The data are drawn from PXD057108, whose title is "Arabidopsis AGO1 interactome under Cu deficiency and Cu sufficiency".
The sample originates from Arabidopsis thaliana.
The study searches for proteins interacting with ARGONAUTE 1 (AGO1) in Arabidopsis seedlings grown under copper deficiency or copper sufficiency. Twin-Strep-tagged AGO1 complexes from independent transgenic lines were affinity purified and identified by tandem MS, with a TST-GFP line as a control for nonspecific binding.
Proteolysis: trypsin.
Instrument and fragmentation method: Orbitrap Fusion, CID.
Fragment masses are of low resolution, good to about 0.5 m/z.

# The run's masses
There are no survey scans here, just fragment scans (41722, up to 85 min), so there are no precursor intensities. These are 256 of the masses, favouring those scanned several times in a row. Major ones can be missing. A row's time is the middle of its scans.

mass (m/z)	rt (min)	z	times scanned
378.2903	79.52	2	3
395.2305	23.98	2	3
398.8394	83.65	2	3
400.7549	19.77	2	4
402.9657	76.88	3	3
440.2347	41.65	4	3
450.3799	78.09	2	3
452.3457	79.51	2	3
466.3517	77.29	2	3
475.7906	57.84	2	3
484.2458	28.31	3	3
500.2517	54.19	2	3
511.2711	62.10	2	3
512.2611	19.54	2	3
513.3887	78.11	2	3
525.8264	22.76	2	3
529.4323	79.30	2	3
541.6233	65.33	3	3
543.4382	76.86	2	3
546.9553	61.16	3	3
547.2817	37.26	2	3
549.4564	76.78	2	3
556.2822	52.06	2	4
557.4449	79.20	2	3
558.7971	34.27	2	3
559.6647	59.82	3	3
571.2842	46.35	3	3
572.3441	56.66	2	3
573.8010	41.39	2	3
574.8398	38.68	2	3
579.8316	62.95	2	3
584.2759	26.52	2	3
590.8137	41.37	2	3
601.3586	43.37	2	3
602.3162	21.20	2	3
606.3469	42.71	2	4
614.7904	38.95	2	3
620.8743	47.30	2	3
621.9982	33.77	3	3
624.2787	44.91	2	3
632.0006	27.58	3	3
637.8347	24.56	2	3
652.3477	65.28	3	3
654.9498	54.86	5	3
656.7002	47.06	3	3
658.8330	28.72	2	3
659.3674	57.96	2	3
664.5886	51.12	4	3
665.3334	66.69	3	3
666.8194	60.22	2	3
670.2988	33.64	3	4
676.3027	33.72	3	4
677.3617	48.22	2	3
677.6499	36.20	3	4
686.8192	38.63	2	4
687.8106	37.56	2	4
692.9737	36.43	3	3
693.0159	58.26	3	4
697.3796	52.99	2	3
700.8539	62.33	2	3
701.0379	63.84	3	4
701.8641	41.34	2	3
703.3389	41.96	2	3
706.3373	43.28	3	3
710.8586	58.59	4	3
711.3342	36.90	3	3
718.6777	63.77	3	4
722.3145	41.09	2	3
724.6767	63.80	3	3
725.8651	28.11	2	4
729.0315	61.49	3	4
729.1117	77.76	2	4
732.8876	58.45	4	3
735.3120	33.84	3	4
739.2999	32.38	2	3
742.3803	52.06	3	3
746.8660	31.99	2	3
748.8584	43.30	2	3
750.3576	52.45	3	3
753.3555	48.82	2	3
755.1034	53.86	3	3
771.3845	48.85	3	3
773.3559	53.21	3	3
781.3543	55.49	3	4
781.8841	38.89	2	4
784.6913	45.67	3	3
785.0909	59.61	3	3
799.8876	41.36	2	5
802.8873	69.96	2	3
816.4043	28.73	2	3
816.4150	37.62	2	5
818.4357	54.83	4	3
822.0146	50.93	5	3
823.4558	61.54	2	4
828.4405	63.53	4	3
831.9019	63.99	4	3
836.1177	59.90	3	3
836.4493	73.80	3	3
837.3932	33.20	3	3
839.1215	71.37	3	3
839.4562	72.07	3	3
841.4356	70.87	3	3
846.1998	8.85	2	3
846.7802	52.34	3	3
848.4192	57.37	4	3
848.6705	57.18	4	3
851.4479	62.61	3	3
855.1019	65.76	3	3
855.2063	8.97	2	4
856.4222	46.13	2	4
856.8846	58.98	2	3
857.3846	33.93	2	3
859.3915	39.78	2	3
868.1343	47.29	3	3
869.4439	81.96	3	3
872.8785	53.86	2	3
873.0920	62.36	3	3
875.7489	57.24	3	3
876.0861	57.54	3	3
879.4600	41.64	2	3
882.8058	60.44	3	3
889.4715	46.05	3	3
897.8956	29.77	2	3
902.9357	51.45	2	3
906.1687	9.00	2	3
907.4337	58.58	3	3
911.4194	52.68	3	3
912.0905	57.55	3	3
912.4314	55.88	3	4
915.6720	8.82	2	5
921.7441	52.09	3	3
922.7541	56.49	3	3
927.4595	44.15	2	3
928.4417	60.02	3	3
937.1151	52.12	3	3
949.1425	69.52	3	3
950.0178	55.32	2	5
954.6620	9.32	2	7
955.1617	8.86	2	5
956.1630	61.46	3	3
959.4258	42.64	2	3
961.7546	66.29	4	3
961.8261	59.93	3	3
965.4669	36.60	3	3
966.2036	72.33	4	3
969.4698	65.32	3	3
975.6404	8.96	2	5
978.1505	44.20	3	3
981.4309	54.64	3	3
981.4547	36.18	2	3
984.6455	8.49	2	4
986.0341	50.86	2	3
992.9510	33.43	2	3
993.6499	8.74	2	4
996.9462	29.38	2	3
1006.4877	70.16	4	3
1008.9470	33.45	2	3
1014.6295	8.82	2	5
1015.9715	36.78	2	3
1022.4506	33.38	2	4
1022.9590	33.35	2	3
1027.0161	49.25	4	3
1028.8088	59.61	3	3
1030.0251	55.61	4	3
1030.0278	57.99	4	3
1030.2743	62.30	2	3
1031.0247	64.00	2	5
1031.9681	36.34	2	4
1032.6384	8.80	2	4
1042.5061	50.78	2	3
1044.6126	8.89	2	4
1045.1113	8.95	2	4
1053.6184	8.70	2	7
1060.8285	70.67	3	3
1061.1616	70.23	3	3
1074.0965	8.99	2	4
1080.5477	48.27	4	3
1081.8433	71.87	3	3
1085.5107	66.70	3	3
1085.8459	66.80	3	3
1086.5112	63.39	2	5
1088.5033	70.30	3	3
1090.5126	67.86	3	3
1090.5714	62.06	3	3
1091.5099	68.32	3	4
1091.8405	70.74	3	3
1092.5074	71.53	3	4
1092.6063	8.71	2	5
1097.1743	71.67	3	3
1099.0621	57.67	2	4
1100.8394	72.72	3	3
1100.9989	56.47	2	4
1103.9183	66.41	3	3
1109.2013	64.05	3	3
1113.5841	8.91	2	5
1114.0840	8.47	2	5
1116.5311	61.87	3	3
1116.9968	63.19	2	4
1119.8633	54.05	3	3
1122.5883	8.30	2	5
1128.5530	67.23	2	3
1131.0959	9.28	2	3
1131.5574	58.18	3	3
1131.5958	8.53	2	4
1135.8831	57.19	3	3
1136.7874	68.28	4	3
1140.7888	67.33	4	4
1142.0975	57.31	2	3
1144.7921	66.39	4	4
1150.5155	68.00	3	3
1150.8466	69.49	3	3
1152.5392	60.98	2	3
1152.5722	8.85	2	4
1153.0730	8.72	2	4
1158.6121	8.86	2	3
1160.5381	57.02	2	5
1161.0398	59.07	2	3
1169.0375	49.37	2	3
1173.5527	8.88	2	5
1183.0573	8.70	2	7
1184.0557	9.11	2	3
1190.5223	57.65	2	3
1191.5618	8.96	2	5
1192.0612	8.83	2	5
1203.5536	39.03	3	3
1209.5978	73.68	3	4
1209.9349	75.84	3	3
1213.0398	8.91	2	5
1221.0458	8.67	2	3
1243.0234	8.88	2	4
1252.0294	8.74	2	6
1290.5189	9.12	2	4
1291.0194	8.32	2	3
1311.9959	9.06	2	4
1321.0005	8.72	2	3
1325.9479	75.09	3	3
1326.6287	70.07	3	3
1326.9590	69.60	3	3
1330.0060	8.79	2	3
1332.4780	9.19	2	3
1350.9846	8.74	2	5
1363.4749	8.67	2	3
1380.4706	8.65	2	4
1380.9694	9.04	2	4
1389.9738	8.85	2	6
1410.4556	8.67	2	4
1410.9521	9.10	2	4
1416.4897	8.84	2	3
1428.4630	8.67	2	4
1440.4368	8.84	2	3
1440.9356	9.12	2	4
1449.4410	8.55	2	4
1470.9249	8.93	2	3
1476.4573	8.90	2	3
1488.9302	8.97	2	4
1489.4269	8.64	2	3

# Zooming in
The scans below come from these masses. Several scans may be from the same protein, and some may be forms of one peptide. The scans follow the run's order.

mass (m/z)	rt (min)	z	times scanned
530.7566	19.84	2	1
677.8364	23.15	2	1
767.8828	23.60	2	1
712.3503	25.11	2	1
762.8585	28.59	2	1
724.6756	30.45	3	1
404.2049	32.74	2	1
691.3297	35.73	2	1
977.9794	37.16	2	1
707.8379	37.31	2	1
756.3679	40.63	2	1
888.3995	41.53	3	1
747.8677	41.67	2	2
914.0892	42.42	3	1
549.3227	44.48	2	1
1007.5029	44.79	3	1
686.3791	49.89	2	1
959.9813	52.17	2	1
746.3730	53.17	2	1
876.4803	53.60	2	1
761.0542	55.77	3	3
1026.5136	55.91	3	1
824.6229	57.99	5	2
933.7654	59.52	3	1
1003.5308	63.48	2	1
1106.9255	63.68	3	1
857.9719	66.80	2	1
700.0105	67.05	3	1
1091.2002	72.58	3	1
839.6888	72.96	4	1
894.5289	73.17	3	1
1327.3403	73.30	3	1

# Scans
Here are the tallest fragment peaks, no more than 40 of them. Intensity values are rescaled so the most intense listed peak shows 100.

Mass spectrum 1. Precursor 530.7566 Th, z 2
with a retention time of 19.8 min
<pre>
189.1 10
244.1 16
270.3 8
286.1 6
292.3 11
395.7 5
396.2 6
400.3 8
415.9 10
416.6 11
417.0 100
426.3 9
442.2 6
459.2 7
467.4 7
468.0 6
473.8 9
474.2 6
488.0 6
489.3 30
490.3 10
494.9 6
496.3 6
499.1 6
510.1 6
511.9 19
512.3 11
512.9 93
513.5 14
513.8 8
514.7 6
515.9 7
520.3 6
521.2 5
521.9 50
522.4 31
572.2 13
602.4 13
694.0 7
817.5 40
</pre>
ID: NESQLGEQR
Confidence: 0.99
Source protein: Polyadenylate-binding protein-interacting protein 3 (CID3, Q8L793)
Annotation: 244.1 is b2 | 286.1 is y2-NH3 | 400.3 is y7-H2O++ | 442.2 is b4-NH3 | 459.2 is b4 | 473.8 is y8++ | 489.3 is y4 | 490.3 is y4 isotope | 521.9 is p-H2O++ | 572.2 is b5 | 602.4 is y5 | 817.5 is y7

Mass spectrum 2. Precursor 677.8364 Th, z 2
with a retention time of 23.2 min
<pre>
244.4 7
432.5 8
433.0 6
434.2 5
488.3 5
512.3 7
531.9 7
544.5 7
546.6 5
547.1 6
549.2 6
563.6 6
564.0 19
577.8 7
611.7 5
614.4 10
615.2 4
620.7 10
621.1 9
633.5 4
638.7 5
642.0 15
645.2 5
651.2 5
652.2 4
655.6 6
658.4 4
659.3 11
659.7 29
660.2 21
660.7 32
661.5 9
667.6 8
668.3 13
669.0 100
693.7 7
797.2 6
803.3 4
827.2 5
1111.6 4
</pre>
ID: EAEDLERPNGPK
Confidence: 0.90
Source protein: Uncharacterized protein T17F15.80 (T17F15.80, Q9SU68)
Annotation: 244.4 is y2 | 512.3 is y5 | 577.8 is y10++ | 651.2 is y6-NH3 | 659.3 is a6 | 668.3 is y6 | 669.0 is p-H2O++ | 1111.6 is b10

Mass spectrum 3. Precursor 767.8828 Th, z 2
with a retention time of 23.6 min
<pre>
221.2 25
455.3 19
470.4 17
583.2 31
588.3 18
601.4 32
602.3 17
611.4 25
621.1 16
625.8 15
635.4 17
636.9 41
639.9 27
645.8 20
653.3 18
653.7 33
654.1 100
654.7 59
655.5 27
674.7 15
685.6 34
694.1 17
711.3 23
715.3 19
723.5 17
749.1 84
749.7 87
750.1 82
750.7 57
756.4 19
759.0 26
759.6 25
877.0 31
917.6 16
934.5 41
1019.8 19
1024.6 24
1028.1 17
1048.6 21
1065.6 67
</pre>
ID: LLDKMGSSGQQENK
Confidence: 0.90
Source protein: Cell division protein FtsZ homolog 1, chloroplastic (FTSZ1, Q42545)
Annotation: 470.4 is b4 | 601.4 is b5 | 602.3 is b5 isotope | 654.7 is y12++ | 759.0 is p-H2O++ | 934.5 is y9 | 1065.6 is y10

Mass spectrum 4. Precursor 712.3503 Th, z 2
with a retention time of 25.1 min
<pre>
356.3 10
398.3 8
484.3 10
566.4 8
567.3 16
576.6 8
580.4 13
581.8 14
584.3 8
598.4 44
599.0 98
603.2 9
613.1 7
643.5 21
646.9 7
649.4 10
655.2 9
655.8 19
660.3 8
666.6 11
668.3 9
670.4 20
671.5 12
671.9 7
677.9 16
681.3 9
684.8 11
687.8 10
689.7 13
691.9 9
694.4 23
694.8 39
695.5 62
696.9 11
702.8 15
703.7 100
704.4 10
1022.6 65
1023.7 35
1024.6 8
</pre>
ID: ASDKPLTSC(cam)GPYK
Confidence: 0.60
Source protein: AB hydrolase-1 domain-containing protein (AXX17_At4g14470, A0A178UU19), if the peptide is right
Annotation: 356.3 is y6++ | 703.7 is p-H2O++ | 1022.6 is y9 | 1023.7 is y9 isotope

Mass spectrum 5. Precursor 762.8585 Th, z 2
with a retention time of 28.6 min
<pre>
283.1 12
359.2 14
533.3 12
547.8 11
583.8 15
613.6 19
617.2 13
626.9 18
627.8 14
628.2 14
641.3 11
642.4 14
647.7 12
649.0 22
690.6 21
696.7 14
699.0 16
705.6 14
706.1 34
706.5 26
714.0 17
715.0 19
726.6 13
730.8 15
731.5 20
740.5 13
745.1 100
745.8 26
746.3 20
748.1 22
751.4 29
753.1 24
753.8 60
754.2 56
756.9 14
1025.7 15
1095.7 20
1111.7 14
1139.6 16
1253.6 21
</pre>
ID: SNNVFQGSSSSASPR
Confidence: 0.90
Source protein: Uncharacterized protein T17F15.80 (T17F15.80, Q9SU68)
Annotation: 359.2 is y3 | 690.6 is b6 | 753.8 is p-H2O++ | 1095.7 is b11 | 1253.6 is b13

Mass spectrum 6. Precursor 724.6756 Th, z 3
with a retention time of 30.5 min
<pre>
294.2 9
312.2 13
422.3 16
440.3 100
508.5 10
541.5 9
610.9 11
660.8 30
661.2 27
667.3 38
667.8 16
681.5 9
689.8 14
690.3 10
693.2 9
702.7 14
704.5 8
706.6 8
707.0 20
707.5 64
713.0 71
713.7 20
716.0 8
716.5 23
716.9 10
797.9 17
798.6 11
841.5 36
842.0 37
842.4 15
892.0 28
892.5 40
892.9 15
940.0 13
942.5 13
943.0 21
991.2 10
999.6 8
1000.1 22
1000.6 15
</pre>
ID: SSNTTSYAEESAPSQIKDTR
Confidence: 0.90
Source protein: Nuclear pore complex protein NUP214 (NUP214, F4I1T7)
Annotation: 508.5 is y9++ | 707.0 is b14++ | 716.5 is y13++ | 797.9 is y14++ | 841.5 is y15++ | 940.0 is b18-H2O++ | 942.5 is y17++ | 999.6 is y18++ or b19++

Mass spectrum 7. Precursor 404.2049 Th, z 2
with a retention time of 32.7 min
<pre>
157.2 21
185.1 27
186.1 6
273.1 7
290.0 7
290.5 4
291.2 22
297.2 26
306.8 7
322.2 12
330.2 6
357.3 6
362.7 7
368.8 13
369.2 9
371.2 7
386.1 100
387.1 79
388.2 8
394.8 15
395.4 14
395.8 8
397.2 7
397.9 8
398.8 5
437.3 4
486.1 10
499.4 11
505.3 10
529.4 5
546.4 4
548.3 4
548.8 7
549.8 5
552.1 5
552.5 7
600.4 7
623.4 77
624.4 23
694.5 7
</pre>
ID: LAADDFR
Confidence: 0.85
Source protein: Keratin, type I cytoskeletal 10 (KRT10, P13645, Homo sapiens) (or a close relative), a common contaminant
Annotation: 157.2 is a2 or y1-H2O | 185.1 is b2 | 322.2 is y2 | 371.2 is b4 | 395.4 is p-H2O++ | 437.3 is y3 | 486.1 is b5 | 552.1 is y4 | 623.4 is y5 | 624.4 is y5 isotope | 694.5 is y6

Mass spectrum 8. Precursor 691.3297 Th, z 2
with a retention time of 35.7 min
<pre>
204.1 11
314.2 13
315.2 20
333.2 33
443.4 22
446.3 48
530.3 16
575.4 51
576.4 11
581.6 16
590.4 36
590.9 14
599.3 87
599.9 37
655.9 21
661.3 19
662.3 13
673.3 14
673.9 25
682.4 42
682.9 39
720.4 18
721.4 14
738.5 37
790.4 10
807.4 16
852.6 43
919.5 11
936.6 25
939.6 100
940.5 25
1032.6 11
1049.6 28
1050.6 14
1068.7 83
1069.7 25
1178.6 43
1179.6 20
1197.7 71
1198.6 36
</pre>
ID: ALEESNYELEGK
Confidence: 0.99
Source protein: Keratin, type I cytoskeletal 10 (KRT10, P13645, Homo sapiens) (or a close relative), a common contaminant
Annotation: 204.1 is y2 | 314.2 is b3 | 315.2 is y3-H2O | 333.2 is y3 | 443.4 is b4 | 446.3 is y4 | 530.3 is b5 | 575.4 is y5 | 576.4 is y5 isotope | 599.3 is y10++ | 655.9 is y11++ | 682.4 is p-H2O++ | 720.4 is y6-H2O | 738.5 is y6 | 790.4 is b7-NH3 | 807.4 is b7 | 852.6 is y7 | 919.5 is b8-NH3 | 936.6 is b8 | 939.6 is y8 | 940.5 is y8 isotope | 1032.6 is b9-NH3 | 1049.6 is b9 | 1068.7 is y9 | 1069.7 is y9 isotope | 1178.6 is b10 | 1197.7 is y10 | 1198.6 is y10 isotope

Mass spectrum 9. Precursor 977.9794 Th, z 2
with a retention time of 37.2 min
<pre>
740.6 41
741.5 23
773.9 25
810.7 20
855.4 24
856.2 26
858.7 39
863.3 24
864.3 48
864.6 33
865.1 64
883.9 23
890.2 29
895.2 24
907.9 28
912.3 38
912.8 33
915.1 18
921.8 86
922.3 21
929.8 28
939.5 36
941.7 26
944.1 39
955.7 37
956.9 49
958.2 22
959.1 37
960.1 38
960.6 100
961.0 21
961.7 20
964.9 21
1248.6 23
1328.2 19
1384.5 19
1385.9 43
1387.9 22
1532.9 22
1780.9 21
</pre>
ID: SPAQSVSGGSLEDPAPVNSR
Confidence: 0.90
Source protein: Uncharacterized protein T17F15.80 (T17F15.80, Q9SU68)
Annotation: 740.6 is y7 | 741.5 is y7 isotope | 855.4 is y8 | 858.7 is b10 | 1385.9 is y14 | 1780.9 is b19

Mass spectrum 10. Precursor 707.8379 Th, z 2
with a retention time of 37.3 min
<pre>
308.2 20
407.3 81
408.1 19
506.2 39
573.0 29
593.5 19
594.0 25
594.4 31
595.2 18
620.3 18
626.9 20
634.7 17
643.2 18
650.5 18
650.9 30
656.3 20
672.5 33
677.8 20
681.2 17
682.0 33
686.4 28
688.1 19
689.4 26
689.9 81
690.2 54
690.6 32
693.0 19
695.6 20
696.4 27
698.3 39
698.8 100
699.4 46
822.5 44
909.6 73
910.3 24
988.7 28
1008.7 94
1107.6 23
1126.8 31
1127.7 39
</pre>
ID: C(cam)FVVSSDGTTVSR
Confidence: 0.90
Source protein: Snurportin-1 (At4g24880, Q93ZD6)
Annotation: 308.2 is b2 | 407.3 is b3 | 408.1 is b3 isotope | 506.2 is b4 | 593.5 is b5 | 620.3 is y6 | 698.8 is p-H2O++ | 822.5 is y8 | 909.6 is y9 | 1008.7 is y10 | 1107.6 is y11

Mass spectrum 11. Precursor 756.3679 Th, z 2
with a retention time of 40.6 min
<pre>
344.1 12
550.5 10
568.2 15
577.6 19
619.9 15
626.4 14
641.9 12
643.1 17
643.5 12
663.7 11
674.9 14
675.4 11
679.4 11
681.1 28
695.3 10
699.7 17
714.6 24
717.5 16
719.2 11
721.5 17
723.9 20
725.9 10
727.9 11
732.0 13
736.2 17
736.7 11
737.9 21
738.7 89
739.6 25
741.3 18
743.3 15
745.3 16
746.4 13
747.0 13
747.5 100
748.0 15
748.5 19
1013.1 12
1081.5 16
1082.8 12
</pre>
ID: YPGIHNPLDDTNR
Confidence: 0.90
Source protein: hypothetical protein (AT9943_LOCUS11747, A0A7G2EPN5)
Annotation: 568.2 is b5 | 626.4 is y11++ | 674.9 is y12++ | 747.5 is p-H2O++ | 1081.5 is y9

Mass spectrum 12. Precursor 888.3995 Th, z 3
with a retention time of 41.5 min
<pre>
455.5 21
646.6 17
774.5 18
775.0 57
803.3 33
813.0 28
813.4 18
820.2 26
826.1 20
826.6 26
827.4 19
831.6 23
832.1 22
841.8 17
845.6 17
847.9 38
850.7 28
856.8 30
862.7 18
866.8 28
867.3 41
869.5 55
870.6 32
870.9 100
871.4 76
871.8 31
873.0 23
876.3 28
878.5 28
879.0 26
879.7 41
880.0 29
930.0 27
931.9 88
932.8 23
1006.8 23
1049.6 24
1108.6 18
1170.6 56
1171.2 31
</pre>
ID: YC(cam)DGASFSGDGQNQAAQLQFRGER with an M+1 precursor
Confidence: 0.30
Source protein: Pectin acetylesterase 12 (PAE12, Q9SFF6), if the peptide is right
Annotation: 879.7 is b17++ | 931.9 is y17++ | 1171.2 is b22-H2O++

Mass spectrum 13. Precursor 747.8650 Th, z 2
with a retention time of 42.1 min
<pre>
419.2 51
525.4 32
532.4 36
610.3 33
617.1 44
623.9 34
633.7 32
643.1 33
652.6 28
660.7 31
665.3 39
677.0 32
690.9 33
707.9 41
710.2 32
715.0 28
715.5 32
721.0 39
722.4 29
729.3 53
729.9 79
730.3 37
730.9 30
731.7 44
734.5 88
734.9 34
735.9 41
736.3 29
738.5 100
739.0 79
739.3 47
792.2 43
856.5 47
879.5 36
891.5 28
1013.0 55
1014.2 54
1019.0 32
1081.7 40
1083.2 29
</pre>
ID: DGIQNSNSFLSQGK
Confidence: 0.90
Source protein: Uncharacterized protein T17F15.80 (T17F15.80, Q9SU68)
Annotation: 419.2 is y4 | 532.4 is y5 | 729.3 is b7 | 739.0 is p-H2O++ | 1081.7 is y10

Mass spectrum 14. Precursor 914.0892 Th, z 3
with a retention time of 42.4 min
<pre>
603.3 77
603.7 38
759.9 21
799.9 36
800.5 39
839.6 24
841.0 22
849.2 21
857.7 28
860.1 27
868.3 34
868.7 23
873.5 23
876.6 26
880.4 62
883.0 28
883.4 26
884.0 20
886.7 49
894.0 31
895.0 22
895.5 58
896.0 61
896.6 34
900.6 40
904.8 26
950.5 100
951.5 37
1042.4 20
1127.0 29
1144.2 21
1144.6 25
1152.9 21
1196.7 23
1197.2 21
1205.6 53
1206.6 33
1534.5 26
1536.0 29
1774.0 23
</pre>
ID: SPSMSASTMASAPVVRDDLADSSENSK
Confidence: 0.60
Source protein: XIJ (AXX17_At3g52720, A0A178VCK3), if the peptide is right
Annotation: 603.7 is b13++ | 880.4 is b9 | 895.5 is y17++ | 950.5 is y9 | 1197.2 is b24++

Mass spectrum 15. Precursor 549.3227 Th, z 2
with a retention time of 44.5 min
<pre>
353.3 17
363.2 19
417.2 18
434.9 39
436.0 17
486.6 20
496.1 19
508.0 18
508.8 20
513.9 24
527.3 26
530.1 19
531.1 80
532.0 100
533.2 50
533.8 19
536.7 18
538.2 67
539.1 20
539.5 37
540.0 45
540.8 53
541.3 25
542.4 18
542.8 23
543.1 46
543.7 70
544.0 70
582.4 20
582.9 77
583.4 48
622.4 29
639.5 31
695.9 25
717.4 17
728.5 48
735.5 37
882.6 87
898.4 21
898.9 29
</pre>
ID: SKFLGASLFK
Confidence: 0.90
Source protein: Polyadenylate-binding protein-interacting protein 3 (CID3, Q8L793)
Annotation: 363.2 is b3 | 533.2 is b5 | 622.4 is y6 | 717.4 is y7-H2O | 735.5 is y7 | 882.6 is y8

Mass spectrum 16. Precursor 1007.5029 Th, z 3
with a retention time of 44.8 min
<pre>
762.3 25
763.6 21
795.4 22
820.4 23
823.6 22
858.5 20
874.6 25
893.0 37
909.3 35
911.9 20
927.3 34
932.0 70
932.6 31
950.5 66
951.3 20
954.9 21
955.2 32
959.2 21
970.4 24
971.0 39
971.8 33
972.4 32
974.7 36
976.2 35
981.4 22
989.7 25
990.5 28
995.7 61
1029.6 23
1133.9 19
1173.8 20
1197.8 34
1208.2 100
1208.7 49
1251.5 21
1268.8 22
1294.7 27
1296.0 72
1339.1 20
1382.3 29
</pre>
ID: SAVSSSSPSSSDPEAPKQPFIIGVSGGTASGK with an M+1 precursor
Confidence: 0.40
Source protein: Uridine/cytidine kinase UKL1, chloroplastic (UKL1, Q9FKS0), if the peptide is right
Annotation: 763.6 is y9 | 820.4 is y10 | 954.9 is y30+++ | 971.0 is y20++ | 1029.6 is y12-NH3 | 1251.5 is y26++ | 1294.7 is y27++

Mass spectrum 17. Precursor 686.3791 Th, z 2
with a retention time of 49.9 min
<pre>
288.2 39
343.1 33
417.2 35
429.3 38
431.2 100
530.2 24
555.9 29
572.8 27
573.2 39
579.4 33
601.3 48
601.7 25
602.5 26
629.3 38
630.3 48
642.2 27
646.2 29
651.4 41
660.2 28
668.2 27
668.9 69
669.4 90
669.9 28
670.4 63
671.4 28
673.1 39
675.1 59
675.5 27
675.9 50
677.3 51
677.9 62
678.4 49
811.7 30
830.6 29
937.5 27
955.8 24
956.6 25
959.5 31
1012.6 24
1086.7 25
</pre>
ID: LTAQEEVALELR
Confidence: 0.99
Source protein: Regulator of nonsense transcripts 1 homolog (UPF1, Q9FJR0)
Annotation: 288.2 is y2 | 417.2 is y3 | 530.2 is y4 | 579.4 is y10++ | 601.3 is y5 | 630.3 is y11++ | 677.3 is p-H2O++ | 937.5 is b9-H2O | 1086.7 is y9

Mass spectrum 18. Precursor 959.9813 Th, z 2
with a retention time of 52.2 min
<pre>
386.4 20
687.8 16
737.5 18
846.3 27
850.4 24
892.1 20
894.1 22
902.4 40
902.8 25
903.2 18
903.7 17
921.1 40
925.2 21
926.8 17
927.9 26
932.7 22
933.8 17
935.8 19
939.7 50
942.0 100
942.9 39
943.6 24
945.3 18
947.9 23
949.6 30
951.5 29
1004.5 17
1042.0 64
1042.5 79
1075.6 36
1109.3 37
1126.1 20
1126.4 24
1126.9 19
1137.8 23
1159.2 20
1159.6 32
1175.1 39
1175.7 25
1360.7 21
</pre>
ID: DVGRGDFQELDQIEAVK
Confidence: 0.90
Source protein: 2-hydroxyacyl-CoA lyase (HACL, Q9LF46)
Annotation: 737.5 is b13++ or y13-H2O++ | 902.4 is y16++ | 1004.5 is b9 | 1360.7 is b12

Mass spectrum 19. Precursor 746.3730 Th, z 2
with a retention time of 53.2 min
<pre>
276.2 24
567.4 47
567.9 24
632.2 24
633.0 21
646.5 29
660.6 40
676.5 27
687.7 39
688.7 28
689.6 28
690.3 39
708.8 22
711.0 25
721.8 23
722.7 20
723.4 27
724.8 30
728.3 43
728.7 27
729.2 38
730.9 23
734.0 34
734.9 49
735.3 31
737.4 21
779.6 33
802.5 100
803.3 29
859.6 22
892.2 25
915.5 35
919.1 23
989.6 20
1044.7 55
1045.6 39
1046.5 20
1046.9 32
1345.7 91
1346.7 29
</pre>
ID: GDFQELDQIEAVK
Confidence: 0.99
Source protein: 2-hydroxyacyl-CoA lyase (HACL, Q9LF46)
Annotation: 660.6 is y11++ | 687.7 is y6 | 690.3 is b6 | 737.4 is p-H2O++ | 802.5 is y7 | 803.3 is y7 isotope | 915.5 is y8 | 1044.7 is y9 | 1045.6 is y9 isotope | 1345.7 is b12 | 1346.7 is b12 isotope

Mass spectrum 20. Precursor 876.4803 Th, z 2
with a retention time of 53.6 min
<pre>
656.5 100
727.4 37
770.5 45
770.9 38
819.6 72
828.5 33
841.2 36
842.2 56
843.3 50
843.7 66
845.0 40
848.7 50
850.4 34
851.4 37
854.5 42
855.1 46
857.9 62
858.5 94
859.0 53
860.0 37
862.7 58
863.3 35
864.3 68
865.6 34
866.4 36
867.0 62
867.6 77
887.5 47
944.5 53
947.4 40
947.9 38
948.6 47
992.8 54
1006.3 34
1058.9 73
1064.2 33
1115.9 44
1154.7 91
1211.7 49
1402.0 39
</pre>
ID: VLVTGAGPLGC(cam)APAELAR
Confidence: 0.90
Source protein: GDSL esterase/lipase At5g18430 (At5g18430, Q5PNZ0)
Annotation: 656.5 is y6 | 727.4 is y7 | 770.5 is y16++ | 865.6 is b10 | 867.6 is p-H2O++ | 887.5 is y8 | 944.5 is y9 | 1154.7 is y11 | 1211.7 is y12

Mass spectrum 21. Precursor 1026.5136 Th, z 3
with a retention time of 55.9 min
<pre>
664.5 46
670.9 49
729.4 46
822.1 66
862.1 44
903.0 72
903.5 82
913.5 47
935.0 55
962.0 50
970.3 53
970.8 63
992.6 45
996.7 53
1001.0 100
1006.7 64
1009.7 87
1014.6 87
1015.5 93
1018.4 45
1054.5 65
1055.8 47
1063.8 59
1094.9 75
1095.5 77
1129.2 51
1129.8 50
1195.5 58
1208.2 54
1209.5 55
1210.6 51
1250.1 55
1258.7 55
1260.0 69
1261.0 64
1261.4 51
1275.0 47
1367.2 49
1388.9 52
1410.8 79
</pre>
ID: KFALVGIGAIGC(cam)SPNALAQGSQDGTTC(cam)VER
Confidence: 0.90
Source protein: GDSL esterase/lipase At1g29660 (At1g29660, Q9C7N5)
Annotation: 729.4 is b7 | 822.1 is y7 | 935.0 is b19++ | 1054.5 is y20++ | 1209.5 is y11 | 1210.6 is y11 isotope | 1260.0 is y25++

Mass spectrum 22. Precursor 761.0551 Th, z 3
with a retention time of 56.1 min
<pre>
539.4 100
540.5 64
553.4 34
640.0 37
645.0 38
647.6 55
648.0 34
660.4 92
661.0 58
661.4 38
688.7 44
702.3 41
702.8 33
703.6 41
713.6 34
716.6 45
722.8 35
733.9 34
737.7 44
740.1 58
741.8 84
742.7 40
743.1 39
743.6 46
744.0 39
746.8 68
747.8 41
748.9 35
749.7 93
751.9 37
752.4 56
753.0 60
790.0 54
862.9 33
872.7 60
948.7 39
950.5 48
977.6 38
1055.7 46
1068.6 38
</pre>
ID: THGSRRC(cam)FSTAIPGPC(cam)IVHK
Confidence: 0.60
Source protein: NAD-dependent malic enzyme 2, mitochondrial (NAD-ME2, Q8L7K9), if the peptide is right
Annotation: 539.4 is b5

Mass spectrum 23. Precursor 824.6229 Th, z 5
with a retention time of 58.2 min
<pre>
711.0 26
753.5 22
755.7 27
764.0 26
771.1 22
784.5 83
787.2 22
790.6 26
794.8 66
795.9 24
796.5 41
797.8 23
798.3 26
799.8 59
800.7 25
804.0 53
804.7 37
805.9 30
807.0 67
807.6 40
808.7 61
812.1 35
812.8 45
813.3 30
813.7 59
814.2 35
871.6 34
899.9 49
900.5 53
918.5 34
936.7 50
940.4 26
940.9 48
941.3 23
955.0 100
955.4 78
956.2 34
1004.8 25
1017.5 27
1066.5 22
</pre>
ID: GSAATSAFRPAEPRKPQDVLLSINN(deam)TSTSDASTSAGKQTR
Confidence: 0.10
Next best: GSAATSAFRPAEPRKPQDVLLSINNTSTSDASTSAGKQ(deam)TR, probability 0.10; GSAATSAFRPAEPRKPQDVLLSIN(deam)NTSTSDASTSAGKQTR, probability 0.05; GSAATSAFRPAEPRKPQ(deam)DVLLSINNTSTSDASTSAGKQTR, probability 0.05
Source protein: Uncharacterized protein T17F15.80 (T17F15.80, Q9SU68), if the peptide is right
Annotation, taking the likeliest candidate: 1017.5 is b11

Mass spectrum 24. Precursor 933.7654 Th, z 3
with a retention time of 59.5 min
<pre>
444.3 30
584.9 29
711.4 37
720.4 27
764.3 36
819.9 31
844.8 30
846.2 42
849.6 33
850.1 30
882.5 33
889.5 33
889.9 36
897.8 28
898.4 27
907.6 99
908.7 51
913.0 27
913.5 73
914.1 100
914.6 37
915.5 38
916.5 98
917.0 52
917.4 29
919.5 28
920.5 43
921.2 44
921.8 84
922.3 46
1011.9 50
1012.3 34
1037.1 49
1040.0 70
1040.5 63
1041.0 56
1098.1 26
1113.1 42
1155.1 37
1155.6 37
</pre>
ID: DFDLNDGPVGDDAAVEPSMVLNQHSR with an M+1 precursor
Confidence: 0.60
Source protein: Uncharacterized protein T17F15.80 (T17F15.80, Q9SU68), if the peptide is right
Annotation: 720.4 is b6 | 846.2 is y24+++ | 913.5 is y17++ | 1011.9 is y19++ | 1040.0 is y20++

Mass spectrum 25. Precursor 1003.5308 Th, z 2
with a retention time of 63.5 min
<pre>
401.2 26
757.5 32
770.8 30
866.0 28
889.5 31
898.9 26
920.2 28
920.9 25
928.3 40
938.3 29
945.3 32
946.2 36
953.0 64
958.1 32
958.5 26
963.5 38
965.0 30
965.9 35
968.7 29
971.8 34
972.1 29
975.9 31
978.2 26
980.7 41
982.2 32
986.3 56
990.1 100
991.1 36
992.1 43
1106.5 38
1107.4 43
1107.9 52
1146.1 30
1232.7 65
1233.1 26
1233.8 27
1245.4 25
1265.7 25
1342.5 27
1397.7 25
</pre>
ID: YANQALLSGC(cam)SAGGLAAILR
Confidence: 0.90
Source protein: Pectin acetylesterase 12 (PAE12, Q9SFF6)
Annotation: 401.2 is y3 | 757.5 is b7-NH3 | 770.8 is y8 | 1232.7 is y13 | 1265.7 is a13

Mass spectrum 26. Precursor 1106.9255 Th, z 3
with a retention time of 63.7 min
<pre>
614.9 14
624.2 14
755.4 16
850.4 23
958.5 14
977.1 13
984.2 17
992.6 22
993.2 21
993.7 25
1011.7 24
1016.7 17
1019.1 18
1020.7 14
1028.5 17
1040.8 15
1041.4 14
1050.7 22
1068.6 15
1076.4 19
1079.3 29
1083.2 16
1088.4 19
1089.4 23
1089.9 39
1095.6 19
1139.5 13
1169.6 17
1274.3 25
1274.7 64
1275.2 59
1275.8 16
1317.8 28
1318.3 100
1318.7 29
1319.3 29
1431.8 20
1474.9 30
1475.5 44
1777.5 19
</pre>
ID: VSALSNLSPLLGQNQDTNEGVEKIEPIPSIR
Confidence: 0.60
Source protein: Nuclear pore complex protein NUP214 (NUP214, F4I1T7), if the peptide is right
Annotation: 755.4 is b8-NH3 | 1095.6 is b11 | 1169.6 is y21++ | 1274.3 is y23++ | 1317.8 is y24++ | 1474.9 is y27++

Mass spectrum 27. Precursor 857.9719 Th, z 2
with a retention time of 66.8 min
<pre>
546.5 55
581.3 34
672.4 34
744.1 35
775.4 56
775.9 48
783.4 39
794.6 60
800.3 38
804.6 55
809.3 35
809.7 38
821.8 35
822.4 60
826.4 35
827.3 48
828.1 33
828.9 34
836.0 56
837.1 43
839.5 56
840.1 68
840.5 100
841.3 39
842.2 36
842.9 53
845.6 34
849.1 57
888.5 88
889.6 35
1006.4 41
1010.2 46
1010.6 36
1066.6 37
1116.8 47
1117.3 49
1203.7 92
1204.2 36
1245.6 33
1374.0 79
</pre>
ID: NGGLGLSDIITQIQASK
Confidence: 0.90
Source protein: CLIP-associated protein (CLASP, Q8RWY6)
Annotation: 546.5 is y5 | 581.3 is b7-H2O | 744.1 is y14++ | 775.4 is y7 | 849.1 is p-H2O++ | 888.5 is y8 | 889.6 is y8 isotope | 1116.8 is y10 | 1203.7 is y11 | 1374.0 is y13

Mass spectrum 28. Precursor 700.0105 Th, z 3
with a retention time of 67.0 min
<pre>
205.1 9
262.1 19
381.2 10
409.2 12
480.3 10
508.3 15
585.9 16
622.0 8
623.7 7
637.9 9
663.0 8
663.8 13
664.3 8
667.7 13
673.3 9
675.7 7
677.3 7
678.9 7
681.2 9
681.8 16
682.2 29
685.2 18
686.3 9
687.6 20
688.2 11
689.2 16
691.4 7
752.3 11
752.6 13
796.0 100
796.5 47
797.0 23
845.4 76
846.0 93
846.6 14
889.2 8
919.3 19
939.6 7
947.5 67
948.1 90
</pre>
ID: GFGFVSFDSEDSVDLVLHK
Confidence: 0.90
Source protein: Putative RNA-binding protein (RBGD2, O22791)
Annotation: 205.1 is b2 | 262.1 is b3 | 381.2 is a4 | 409.2 is b4 | 480.3 is a5 | 508.3 is b5 | 585.9 is b11-H2O++ | 681.2 is y18+++ | 688.2 is b13++ | 752.6 is y13++ | 796.0 is y14++ | 845.4 is y15++ | 919.3 is y16++ | 947.5 is y17++

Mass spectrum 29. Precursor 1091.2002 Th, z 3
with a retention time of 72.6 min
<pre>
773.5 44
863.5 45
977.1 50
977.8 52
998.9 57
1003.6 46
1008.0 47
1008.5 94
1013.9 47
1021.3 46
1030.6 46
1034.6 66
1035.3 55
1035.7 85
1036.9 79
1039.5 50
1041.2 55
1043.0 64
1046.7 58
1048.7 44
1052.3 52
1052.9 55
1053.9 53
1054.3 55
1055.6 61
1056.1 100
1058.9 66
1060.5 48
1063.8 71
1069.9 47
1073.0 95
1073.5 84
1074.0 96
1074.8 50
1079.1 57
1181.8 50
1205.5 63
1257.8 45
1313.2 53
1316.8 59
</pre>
ID: none found

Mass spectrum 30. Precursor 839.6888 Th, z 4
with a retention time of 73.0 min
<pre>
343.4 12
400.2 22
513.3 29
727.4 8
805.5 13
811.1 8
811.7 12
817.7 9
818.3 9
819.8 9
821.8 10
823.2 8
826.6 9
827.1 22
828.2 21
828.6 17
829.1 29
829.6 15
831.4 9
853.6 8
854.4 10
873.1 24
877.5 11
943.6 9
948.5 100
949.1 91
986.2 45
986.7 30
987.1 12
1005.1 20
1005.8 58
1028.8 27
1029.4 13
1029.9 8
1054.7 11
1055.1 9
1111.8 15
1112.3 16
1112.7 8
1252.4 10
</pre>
ID: YIDHGAPADQLAEAGLMPSHIAATALNLIGAPR with an M+1 precursor
Confidence: 0.70
Source protein: 1-deoxy-D-xylulose-5-phosphate synthase, chloroplastic (DXS, Q38854), if the peptide is right
Annotation: 343.4 is y3 | 400.2 is y4 | 513.3 is y5 | 853.6 is y8 | 877.5 is b17++ | 948.5 is b28+++ | 986.2 is b29+++ | 1005.1 is b30+++ | 1028.8 is b31+++ or b20-H2O++

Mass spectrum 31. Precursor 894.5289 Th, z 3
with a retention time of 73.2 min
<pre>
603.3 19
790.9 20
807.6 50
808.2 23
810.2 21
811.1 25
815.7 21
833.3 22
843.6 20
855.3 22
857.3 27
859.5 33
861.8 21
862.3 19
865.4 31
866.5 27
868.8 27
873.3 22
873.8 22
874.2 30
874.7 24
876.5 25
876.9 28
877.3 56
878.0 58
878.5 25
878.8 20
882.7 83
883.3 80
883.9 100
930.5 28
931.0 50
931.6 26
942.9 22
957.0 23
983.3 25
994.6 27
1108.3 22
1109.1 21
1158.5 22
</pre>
ID: STVTVAVPSATNIVASPLPVPPLVVPR
Confidence: 0.60
Source protein: Hydroxyproline-rich glycoprotein family protein (At3g26910, Q9LW19), if the peptide is right
Annotation: 855.3 is b18++ | 876.5 is y8

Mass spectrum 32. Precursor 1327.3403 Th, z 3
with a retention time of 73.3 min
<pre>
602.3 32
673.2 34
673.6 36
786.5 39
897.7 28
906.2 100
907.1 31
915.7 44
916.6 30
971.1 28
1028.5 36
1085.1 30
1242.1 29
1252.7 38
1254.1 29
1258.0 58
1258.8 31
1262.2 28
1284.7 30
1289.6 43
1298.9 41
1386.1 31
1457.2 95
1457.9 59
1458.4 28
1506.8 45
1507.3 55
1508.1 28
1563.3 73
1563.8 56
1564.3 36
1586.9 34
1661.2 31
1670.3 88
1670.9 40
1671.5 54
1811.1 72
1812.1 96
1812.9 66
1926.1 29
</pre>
ID: IGNNEITILVNDAEKNSDIDPQEAQQ(deam)TLEIAEANLR
Confidence: 0.45
Next best: IGNNEITILVNDAEKNSDIDPQEAQ(deam)QTLEIAEANLR, probability 0.35
Source protein: ATP synthase epsilon chain, chloroplastic (atpE, P09468), if the peptide is right
Annotation, taking the likeliest candidate: 602.3 is y5 | 673.6 is y6 | 786.5 is y7 | 897.7 is y8-H2O or y16-H2O++ | 915.7 is y8 | 916.6 is y8 isotope | 971.1 is b18++ | 1028.5 is y9 | 1085.1 is b20++ | 1254.1 is b23-NH3++ | 1262.2 is b23++ | 1457.2 is y26++ | 1457.9 is y13 | 1506.8 is y27++ | 1563.3 is y28++ | 1586.9 is y14 | 1670.3 is y30++ | 1812.1 is y16 | 1812.9 is y16 isotope

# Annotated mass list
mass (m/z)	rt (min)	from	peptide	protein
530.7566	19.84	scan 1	NESQLGEQR	CID3
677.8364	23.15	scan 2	EAEDLERPNGPK	T17F15.80
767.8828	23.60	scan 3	LLDKMGSSGQQENK	FTSZ1
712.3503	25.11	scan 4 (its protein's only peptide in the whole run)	ASDKPLTSC(cam)GPYK (uncertain)	AB hydrolase-1 domain-containing protein (A0A178UU19), if the peptide is right (rests on one peptide)
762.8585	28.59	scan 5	SNNVFQGSSSSASPR	T17F15.80
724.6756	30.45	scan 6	SSNTTSYAEESAPSQIKDTR	NUP214
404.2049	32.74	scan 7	LAADDFR	KRT10 of Homo sapiens (or a close relative), a contaminant
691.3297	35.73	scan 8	ALEESNYELEGK	KRT10 of Homo sapiens (or a close relative), a contaminant
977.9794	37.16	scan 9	SPAQSVSGGSLEDPAPVNSR	T17F15.80
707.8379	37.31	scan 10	C(cam)FVVSSDGTTVSR	Snurportin-1 (Q93ZD6)
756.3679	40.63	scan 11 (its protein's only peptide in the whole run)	YPGIHNPLDDTNR	hypothetical protein (A0A7G2EPN5) (rests on one peptide)
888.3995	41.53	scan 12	YC(cam)DGASFSGDGQNQAAQLQFRGER with an M+1 precursor (only a guess)	PAE12, if the peptide is right
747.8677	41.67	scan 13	DGIQNSNSFLSQGK	T17F15.80
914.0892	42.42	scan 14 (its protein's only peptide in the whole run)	SPSMSASTMASAPVVRDDLADSSENSK (uncertain)	XIJ (A0A178VCK3), if the peptide is right (rests on one peptide)
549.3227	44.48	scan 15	SKFLGASLFK	CID3
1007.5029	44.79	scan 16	SAVSSSSPSSSDPEAPKQPFIIGVSGGTASGK with an M+1 precursor (only a guess)	UKL1, if the peptide is right
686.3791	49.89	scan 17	LTAQEEVALELR	UPF1
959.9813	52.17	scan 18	DVGRGDFQELDQIEAVK	HACL
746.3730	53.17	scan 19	GDFQELDQIEAVK	HACL
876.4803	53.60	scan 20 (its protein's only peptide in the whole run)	VLVTGAGPLGC(cam)APAELAR	At5g18430 (rests on one peptide)
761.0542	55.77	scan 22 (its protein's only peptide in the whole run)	THGSRRC(cam)FSTAIPGPC(cam)IVHK (uncertain)	NAD-ME2, if the peptide is right (rests on one peptide)
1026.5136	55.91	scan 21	KFALVGIGAIGC(cam)SPNALAQGSQDGTTC(cam)VER	At1g29660
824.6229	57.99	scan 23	GSAATSAFRPAEPRKPQDVLLSINN(deam)TSTSDASTSAGKQTR (only a guess)	T17F15.80, if the peptide is right
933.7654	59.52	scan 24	DFDLNDGPVGDDAAVEPSMVLNQHSR with an M+1 precursor (uncertain)	T17F15.80, if the peptide is right
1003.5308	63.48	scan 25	YANQALLSGC(cam)SAGGLAAILR	PAE12
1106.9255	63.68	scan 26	VSALSNLSPLLGQNQDTNEGVEKIEPIPSIR (uncertain)	NUP214, if the peptide is right
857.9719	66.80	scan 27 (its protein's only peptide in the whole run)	NGGLGLSDIITQIQASK	CLASP (rests on one peptide)
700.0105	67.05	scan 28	GFGFVSFDSEDSVDLVLHK	RBGD2
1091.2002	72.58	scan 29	unknown	-
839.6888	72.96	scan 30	YIDHGAPADQLAEAGLMPSHIAATALNLIGAPR with an M+1 precursor (uncertain)	DXS, if the peptide is right
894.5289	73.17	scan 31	STVTVAVPSATNIVASPLPVPPLVVPR (uncertain)	Hydroxyproline-rich glycoprotein family protein (Q9LW19), if the peptide is right
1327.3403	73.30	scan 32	IGNNEITILVNDAEKNSDIDPQEAQQ(deam)TLEIAEANLR (only a guess)	atpE, if the peptide is right

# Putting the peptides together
- Scans 1 and 15: 2 peptides of Polyadenylate-binding protein-interacting protein 3 (CID3, Q8L793). These scans cover residues 370-378 and 380-389 of its 587 residues.
- Scans 2, 5, 9 and 13: 4 peptides of Uncharacterized protein T17F15.80 (T17F15.80, Q9SU68). These scans cover residues 211-224, 565-579, 631-650 and 1084-1095 of its 1613 residues. Scans 23 and 24 may belong here too.
- Scans 7 and 8: 2 peptides of Keratin, type I cytoskeletal 10 (KRT10, P13645, Homo sapiens), a common contaminant. These scans cover residues 166-177 and 229-235 of its 584 residues.
- Scans 18 and 19: 2 peptides of 2-hydroxyacyl-CoA lyase (HACL, Q9LF46). These scans cover residues 114-130 of its 572 residues.